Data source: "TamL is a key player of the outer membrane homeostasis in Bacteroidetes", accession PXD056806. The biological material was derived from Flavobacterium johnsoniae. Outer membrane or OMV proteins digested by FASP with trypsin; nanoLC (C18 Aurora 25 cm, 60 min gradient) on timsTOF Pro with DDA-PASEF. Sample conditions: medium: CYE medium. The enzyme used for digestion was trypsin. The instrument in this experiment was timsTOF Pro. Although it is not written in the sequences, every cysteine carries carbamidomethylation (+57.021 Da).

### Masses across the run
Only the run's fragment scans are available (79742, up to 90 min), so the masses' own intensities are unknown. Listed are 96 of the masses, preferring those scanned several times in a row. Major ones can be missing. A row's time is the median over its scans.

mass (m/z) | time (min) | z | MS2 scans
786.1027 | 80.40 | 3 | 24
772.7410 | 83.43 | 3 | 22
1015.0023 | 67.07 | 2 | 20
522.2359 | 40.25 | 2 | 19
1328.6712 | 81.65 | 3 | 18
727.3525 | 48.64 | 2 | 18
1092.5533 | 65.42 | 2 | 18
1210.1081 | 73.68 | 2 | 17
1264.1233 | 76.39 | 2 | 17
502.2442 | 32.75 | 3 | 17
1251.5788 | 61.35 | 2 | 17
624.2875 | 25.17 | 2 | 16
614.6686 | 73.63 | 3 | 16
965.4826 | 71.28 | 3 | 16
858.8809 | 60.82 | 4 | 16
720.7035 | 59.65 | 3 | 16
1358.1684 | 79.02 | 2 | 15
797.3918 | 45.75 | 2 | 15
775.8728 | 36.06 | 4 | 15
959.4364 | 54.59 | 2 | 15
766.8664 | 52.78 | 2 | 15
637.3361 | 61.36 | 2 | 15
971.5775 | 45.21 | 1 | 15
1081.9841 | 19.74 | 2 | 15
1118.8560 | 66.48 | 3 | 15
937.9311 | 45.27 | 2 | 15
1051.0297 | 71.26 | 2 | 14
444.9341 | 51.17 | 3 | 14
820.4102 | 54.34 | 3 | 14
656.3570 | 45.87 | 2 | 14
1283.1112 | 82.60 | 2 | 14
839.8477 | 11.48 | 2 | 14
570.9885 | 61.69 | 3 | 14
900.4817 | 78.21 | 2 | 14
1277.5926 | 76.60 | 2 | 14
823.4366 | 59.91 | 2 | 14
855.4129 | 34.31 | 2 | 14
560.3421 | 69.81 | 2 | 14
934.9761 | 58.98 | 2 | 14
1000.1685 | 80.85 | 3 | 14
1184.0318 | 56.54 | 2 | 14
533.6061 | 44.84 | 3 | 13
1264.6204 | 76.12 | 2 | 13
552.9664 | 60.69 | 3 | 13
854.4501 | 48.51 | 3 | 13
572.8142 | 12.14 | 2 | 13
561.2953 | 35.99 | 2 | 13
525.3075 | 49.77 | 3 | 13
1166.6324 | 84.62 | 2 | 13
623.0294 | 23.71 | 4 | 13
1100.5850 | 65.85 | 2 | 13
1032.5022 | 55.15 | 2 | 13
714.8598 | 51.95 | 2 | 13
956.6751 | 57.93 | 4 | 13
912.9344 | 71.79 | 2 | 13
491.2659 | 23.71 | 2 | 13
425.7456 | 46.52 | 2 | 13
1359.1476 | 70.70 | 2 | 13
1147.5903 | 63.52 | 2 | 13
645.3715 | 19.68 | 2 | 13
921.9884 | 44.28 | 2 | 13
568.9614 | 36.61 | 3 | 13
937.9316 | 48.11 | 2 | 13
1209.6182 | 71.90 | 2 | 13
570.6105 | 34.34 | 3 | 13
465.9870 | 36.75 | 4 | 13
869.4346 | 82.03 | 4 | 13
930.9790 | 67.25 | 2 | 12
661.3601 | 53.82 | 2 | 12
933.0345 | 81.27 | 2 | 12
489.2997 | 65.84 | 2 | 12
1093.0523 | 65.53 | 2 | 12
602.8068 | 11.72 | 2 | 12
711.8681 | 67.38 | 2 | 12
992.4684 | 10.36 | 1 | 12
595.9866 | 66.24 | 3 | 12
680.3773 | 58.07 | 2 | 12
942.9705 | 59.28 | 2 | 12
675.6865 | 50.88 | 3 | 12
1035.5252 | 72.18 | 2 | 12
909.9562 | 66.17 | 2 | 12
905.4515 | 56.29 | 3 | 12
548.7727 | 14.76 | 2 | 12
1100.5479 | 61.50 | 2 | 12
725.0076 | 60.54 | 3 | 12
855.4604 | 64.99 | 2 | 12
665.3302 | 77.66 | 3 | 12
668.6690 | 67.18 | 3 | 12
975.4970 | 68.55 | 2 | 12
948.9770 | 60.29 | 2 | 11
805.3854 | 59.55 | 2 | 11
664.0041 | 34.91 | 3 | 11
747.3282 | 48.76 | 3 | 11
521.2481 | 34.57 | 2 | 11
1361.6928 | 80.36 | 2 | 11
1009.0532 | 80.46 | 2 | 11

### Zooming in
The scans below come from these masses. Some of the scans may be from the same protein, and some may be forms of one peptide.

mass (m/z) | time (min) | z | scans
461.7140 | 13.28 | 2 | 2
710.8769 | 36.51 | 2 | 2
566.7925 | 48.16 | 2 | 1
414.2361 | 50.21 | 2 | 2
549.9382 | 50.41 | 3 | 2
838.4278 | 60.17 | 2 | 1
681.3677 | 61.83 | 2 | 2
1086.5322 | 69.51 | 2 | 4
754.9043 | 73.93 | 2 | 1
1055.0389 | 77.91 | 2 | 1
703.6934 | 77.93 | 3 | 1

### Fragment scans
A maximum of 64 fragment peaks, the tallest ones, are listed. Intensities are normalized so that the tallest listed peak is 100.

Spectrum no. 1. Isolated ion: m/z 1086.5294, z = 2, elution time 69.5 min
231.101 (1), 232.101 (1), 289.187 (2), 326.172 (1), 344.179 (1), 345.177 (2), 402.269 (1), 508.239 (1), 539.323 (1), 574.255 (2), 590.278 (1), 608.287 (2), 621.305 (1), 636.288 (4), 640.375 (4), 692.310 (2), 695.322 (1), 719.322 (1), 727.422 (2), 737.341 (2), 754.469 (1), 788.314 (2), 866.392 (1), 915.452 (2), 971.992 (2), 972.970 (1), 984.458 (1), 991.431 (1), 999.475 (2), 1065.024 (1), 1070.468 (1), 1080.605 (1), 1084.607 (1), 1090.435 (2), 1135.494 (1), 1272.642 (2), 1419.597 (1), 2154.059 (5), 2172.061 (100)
Rank 1: TEIYETYGMTETITHIAAK
Match probability: 99%
Alternatives: none
Peak labels: b(2) 231.101, y(3) 289.187, b(3)-H2O 326.172, b(3) 344.179, y(4) 402.269, y(5) 539.323, b(5) 636.288, y(6) 640.375, b(6)-H2O 719.322, b(6) 737.341, b(9)-H2O 1070.468, y(10) 1084.607, y(12) 1272.642, b(12) 1419.597, prec 2172.061

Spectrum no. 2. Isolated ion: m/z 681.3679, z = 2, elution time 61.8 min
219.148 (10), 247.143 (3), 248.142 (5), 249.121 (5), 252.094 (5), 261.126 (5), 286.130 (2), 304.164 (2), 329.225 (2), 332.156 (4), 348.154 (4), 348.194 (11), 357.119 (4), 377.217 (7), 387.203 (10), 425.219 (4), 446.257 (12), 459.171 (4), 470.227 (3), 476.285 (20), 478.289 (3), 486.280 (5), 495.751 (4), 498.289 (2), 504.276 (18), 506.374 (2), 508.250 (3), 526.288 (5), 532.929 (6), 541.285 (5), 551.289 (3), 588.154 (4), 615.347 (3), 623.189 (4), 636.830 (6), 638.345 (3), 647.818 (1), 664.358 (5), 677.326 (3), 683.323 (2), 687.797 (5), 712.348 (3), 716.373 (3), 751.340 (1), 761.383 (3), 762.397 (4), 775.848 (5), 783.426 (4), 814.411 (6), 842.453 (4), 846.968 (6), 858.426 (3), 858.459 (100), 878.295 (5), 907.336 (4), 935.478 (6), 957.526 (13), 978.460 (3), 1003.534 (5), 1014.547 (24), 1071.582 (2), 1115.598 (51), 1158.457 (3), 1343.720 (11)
Rank 1: FVTGVPDTVLGEK
Match probability: 99%
Alternatives: none
Peak labels: a(2) 219.148, b(2) 247.143, b(3) 348.194, b(4)-H2O 387.203, y(4) 446.257, a(5) 476.285, b(5)-H2O 486.280, b(5) 504.276, int. PDTVL 526.288, b(7) 716.373, y(8) 858.459, y(9) 957.526, y(10) 1014.547, y(11) 1115.598

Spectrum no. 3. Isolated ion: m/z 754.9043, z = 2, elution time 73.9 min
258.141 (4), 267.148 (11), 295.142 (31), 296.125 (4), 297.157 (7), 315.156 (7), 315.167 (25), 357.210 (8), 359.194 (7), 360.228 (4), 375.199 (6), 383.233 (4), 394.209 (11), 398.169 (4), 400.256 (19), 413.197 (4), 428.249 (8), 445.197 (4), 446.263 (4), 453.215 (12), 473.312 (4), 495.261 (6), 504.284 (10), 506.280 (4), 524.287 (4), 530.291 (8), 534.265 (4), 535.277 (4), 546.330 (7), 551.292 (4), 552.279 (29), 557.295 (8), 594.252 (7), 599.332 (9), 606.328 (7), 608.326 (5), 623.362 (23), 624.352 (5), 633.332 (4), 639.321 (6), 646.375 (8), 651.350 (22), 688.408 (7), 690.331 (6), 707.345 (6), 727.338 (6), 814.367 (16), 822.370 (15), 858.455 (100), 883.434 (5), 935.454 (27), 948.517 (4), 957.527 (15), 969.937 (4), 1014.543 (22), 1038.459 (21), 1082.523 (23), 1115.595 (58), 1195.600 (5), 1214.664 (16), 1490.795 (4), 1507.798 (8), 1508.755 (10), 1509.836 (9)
Against scan 2, the neutral mass is about 147.07 Da heavier. Recurring here: that scan's y(4), y(8), y(9), y(10) and y(11). Moved by the same mass: that scan's b(2) to 394.209 (b(3) here), b(3) to 495.261 (b(4) here), b(5) to 651.350 (b(6) here).
Rank 1: FFVTGVPDTVLGEK
Match probability: 99%
Alternatives: none
Peak labels: y(2)-H2O 258.141, a(2) 267.148, b(2) 295.142, y(3)-H2O 315.167, b(3) 394.209, y(4)-H2O 428.249, y(4) 446.263, b(4) 495.261, a(5) 524.287, b(5)-H2O 534.265, b(5) 552.279, b(6)-H2O 633.332, y(6) 646.375, b(6) 651.350, y(8) 858.455, y(9) 957.527, y(10) 1014.543, y(11) 1115.595, y(12) 1214.664
Another precursor seems to contribute: LSNIFIDLGCETK/2 at m/z 755.38, with y(5) 594.252, y(7) 822.370, y(8) 935.454, y(9) 1082.523, y(10) 1195.600

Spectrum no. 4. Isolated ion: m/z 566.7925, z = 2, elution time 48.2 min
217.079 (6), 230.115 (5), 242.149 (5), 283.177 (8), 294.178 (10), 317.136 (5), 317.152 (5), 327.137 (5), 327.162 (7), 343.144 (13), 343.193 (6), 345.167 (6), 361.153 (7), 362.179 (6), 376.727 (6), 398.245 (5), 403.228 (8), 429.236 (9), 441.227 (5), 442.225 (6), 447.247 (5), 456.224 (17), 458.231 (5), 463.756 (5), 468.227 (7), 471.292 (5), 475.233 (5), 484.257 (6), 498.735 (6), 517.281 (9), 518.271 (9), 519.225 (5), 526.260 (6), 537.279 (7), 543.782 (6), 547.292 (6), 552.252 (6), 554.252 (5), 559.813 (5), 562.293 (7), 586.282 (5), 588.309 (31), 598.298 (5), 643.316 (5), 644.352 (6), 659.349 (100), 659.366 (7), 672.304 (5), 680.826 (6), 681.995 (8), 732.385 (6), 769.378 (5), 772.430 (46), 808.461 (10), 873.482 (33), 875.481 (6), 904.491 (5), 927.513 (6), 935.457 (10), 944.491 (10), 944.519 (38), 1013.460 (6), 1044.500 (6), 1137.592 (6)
Rank 1: GMATIAANLDR
Match probability: 99%
Alternatives: none
Peak labels: b(4)-H2O 343.144, b(4) 361.153, y(3) 403.228, b(5)-H2O 456.224, y(9)-H2O++ 463.756, y(4) 517.281, y(5) 588.309, b(7)-H2O 598.298, y(6) 659.349, y(7) 772.430, y(8) 873.482, y(9) 944.519

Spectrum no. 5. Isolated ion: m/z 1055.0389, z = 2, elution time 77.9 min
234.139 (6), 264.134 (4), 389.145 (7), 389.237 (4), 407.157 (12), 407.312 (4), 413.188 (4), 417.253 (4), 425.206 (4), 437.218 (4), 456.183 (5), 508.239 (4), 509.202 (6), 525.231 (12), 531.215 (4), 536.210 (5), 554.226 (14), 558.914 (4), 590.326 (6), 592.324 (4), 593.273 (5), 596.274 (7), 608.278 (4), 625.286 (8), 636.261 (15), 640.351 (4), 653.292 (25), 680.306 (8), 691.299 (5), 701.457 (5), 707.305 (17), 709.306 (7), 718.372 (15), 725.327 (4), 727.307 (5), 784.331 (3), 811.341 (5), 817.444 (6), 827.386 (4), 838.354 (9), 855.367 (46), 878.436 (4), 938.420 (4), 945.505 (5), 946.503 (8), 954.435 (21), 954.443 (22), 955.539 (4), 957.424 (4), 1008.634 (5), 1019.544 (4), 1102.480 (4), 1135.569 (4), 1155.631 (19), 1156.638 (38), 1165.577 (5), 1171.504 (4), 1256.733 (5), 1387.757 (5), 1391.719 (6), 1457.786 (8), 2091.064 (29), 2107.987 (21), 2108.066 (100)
Rank 1: QYDFVAMVPLQVQNSIEK
Match probability: 99%
Alternatives: none
Peak labels: a(2) 264.134, b(3)-H2O 389.145, y(3) 389.237, b(3) 407.157, int. YDFV 525.231, b(4)-H2O 536.210, b(4) 554.226, y(5) 590.326, b(5)-NH3 636.261, b(5) 653.292, b(6)-NH3 707.305, y(6) 718.372, y(7) 817.444, b(7)-NH3 838.354, b(7) 855.367, y(8) 945.505, b(8) 954.435, y(10) 1155.631, b(12) 1391.719

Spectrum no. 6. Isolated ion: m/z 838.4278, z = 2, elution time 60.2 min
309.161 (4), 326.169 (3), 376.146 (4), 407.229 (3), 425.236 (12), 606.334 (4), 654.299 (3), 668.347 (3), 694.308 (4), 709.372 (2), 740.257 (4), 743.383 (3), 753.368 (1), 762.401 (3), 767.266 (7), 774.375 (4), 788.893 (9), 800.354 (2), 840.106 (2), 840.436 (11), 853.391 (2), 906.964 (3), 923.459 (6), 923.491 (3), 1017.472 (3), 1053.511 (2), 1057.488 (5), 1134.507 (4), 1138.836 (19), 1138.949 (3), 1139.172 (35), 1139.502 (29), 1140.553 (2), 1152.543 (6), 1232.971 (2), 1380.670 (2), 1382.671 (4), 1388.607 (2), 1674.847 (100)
Rank 1: VPVEVNDYPGFVANR
Match probability: 90%
Alternatives: none
Peak labels: b(4)-H2O 407.229, b(4) 425.236, y(5) 606.334, y(7)-NH3 743.383, b(7) 753.368, y(14)++ 788.893, y(8) 923.459, y(10) 1152.543, y(12) 1380.670

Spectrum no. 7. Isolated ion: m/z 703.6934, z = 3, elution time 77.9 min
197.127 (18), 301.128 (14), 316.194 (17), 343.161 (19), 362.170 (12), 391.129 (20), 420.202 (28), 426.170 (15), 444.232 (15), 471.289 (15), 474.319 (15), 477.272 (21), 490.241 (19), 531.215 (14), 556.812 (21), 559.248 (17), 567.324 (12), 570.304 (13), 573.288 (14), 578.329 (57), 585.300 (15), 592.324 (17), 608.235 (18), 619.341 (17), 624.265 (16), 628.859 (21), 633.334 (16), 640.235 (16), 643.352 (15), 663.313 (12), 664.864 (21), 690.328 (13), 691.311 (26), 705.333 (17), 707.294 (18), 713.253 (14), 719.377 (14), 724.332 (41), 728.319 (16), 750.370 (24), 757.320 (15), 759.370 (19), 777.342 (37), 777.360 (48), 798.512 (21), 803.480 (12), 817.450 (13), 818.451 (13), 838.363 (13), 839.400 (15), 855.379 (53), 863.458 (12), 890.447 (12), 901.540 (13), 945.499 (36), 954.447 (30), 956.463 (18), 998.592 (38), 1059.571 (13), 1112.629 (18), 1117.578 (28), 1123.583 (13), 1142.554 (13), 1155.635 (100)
The same neutral mass as scan 5, in a different charge state and at about the same time. The peaks in common include that scan's b(7), b(8), y(7), y(8) and y(10).
Rank 1: QYDFVAMVPLQVQNSIEK
Match probability: 90%
Alternatives: none
Peak labels: int. YDF 426.170, y(5)-NH3 573.288, y(10)++ 578.329, y(11)-NH3++ 619.341, b(6)-NH3 707.294, b(6) 724.332, y(7) 817.450, y(7) 13C 818.451, b(7)-NH3 838.363, b(7) 855.379, y(8) 945.499, b(8) 954.447, y(10) 1155.635

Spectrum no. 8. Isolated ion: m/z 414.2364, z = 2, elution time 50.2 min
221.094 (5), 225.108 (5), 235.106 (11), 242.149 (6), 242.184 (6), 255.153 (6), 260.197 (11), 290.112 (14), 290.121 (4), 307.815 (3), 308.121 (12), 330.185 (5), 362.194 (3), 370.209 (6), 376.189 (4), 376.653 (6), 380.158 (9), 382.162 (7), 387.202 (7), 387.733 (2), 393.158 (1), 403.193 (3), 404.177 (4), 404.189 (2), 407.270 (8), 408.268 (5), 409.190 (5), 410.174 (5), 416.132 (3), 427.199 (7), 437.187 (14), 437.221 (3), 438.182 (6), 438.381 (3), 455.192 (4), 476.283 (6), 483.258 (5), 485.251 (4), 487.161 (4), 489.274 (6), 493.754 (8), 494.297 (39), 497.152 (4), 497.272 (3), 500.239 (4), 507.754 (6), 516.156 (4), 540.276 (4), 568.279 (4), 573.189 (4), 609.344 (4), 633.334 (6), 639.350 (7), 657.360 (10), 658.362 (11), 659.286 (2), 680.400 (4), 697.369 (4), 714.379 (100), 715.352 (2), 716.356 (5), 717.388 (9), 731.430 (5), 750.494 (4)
Rank 1: IGYSFIK
Match probability: 99%
Alternatives: none
Peak labels: y(2)-H2O 242.184, y(2) 260.197, b(4)-H2O 403.193, y(3) 407.270, int. GYSF 455.192, y(4)-H2O 476.283, y(4) 494.297, b(5) 568.279, y(5)-H2O 639.350, y(5) 657.360, y(6) 714.379

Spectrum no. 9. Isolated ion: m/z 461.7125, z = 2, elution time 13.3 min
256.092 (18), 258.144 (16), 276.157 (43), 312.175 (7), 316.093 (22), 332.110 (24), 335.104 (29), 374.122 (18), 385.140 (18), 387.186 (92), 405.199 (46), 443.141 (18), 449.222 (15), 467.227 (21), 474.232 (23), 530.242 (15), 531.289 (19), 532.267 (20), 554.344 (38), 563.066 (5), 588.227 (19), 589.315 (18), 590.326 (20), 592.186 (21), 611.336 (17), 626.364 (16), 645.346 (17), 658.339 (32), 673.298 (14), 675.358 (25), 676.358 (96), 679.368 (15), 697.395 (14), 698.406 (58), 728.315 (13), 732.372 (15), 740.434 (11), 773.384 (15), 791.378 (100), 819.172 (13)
Rank 1: MDSALEEK
Match probability: 99%
Alternatives: none
Peak labels: y(2)-H2O 258.144, y(2) 276.157, b(3)-H2O 316.093, y(3)-H2O 387.186, y(3) 405.199, y(5) 589.315, y(6)-H2O 658.339, y(6) 676.358, y(7) 791.378

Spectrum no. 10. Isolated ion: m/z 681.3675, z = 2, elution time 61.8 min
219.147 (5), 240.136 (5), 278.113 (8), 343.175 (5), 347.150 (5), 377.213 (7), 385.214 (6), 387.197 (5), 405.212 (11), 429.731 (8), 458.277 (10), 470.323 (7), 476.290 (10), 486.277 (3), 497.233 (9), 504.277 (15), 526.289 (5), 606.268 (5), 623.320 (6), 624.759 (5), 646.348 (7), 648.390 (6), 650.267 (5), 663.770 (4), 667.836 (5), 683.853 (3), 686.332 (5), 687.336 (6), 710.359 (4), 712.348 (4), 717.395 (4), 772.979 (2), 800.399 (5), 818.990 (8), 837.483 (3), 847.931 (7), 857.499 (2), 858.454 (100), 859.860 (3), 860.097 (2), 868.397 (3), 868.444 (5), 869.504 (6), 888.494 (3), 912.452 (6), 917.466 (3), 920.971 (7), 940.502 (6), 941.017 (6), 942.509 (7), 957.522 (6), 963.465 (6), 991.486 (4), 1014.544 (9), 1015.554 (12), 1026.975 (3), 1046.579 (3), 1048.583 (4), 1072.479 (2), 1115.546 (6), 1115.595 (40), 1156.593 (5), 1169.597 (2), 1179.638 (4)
Same precursor as scan 2 and at about the same time. Recurring here: that scan's b(5), y(8), y(9), y(10) and y(11).
Rank 1: FVTGVPDTVLGEK
Match probability: 75%
Alternatives: other [25%]
Peak labels: a(2) 219.147, b(4) 405.212, y(8)++ 429.731, b(5) 504.277, int. PDTVL 526.289, y(8) 858.454, y(9)-NH3 940.502, y(9) 957.522, y(10) 1014.544, y(11) 1115.595

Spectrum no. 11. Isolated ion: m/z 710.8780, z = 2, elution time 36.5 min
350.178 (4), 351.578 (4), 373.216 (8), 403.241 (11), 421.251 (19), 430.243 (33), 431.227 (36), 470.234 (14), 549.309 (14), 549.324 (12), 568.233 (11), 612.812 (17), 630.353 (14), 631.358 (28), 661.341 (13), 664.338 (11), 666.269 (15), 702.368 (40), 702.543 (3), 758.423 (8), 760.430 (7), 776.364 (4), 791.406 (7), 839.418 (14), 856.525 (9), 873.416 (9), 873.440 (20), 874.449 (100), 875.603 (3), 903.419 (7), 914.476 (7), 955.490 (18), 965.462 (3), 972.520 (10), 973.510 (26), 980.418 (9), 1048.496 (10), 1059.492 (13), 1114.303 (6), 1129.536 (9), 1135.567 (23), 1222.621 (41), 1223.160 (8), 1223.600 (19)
Rank 1: VVSYVDQTVGPTR
Match probability: 99%
Alternatives: none
Peak labels: y(3) 373.216, y(4) 430.243, b(4)-H2O 431.227, y(6) 630.353, y(12)++ 661.341, prec-NH3++ 702.368, y(7) 758.423, b(7) 791.406, y(8) 873.440, y(9)-NH3 955.490, y(9) 972.520, b(9)-H2O 973.510, y(10) 1135.567, y(11) 1222.621

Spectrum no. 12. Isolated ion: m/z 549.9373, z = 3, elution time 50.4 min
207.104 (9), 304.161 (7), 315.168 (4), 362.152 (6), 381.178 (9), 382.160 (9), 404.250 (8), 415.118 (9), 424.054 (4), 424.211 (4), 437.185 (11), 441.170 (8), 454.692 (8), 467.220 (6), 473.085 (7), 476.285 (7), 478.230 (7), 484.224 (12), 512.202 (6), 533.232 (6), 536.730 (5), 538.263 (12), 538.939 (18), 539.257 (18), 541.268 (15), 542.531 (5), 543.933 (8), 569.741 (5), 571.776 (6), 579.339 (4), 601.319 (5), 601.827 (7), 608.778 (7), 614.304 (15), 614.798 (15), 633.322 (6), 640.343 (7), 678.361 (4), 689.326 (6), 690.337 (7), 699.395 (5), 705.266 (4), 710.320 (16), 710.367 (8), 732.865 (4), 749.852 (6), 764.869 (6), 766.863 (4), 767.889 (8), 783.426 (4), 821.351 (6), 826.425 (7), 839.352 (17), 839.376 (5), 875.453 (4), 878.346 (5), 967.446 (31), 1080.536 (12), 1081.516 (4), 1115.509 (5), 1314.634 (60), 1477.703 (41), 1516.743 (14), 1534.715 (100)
Compared with scan 8, the neutral mass is about 820.33 Da heavier. Moved by the same mass: that scan's y(2) to 1080.536 (y(9) here), y(4) to 1314.634 (y(11) here), y(5) to 1477.703 (y(12) here), y(6) to 1534.715 (y(13) here).
Rank 1: IGYSFIKEGDAYER
Match probability: 99%
Alternatives: none
Peak labels: y(2) 304.161, int. KEG 315.168, y(3) 467.220, int. SFIK 476.285, y(8)++ 484.224, y(4) 538.263, prec-H2O+++ 543.933, y(10)++ 614.304, y(6) 710.320, y(7)-H2O 821.351, y(7) 839.352, y(8) 967.446, y(9) 1080.536, y(11) 1314.634, y(12) 1477.703, y(13) 1534.715

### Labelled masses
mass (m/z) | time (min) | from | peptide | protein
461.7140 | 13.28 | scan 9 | MDSALEEK | Acyl-CoA synthetase (AMP-forming)/AMP-acid ligase II-like protein (A5FAI7)
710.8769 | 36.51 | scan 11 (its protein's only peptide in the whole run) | VVSYVDQTVGPTR | gldO (rests on one peptide)
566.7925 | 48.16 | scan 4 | GMATIAANLDR | 3-hydroxybutyryl-CoA dehydrogenase (A0A1M5MD39)
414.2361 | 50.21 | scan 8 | IGYSFIK | Acyl-CoA synthetase (AMP-forming)/AMP-acid ligase II-like protein (A5FAI7)
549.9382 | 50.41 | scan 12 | IGYSFIKEGDAYER | Acyl-CoA synthetase (AMP-forming)/AMP-acid ligase II-like protein (A5FAI7)
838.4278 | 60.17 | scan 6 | VPVEVNDYPGFVANR | 3-hydroxybutyryl-CoA dehydrogenase (A0A1M5MD39)
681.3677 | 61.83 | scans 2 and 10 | FVTGVPDTVLGEK | Acyl-CoA synthetase (AMP-forming)/AMP-acid ligase II-like protein (A5FAI7)
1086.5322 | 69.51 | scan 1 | TEIYETYGMTETITHIAAK | Acyl-CoA synthetase (AMP-forming)/AMP-acid ligase II-like protein (A5FAI7)
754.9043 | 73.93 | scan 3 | FFVTGVPDTVLGEK | Acyl-CoA synthetase (AMP-forming)/AMP-acid ligase II-like protein (A5FAI7)
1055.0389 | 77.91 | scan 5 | QYDFVAMVPLQVQNSIEK | Acyl-CoA synthetase (AMP-forming)/AMP-acid ligase II-like protein (A5FAI7)
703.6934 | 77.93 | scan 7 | QYDFVAMVPLQVQNSIEK | Acyl-CoA synthetase (AMP-forming)/AMP-acid ligase II-like protein (A5FAI7)

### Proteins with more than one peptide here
- Scans 1, 2, 3, 5, 7, 8, 9 and 12: 7 peptides of Acyl-CoA synthetase (AMP-forming)/AMP-acid ligase II-like protein (Fjoh_4782, A5FAI7). These scans cover residues 28-41, 138-155, 169-176, 183-201 and 284-297 of its 348 residues. Scan 10 may belong here too.
- Scans 4 and 6: 2 peptides of 3-hydroxybutyryl-CoA dehydrogenase (SAMN05444388_104130, A0A1M5MD39). These scans cover residues 40-50 and 176-190 of its 295 residues.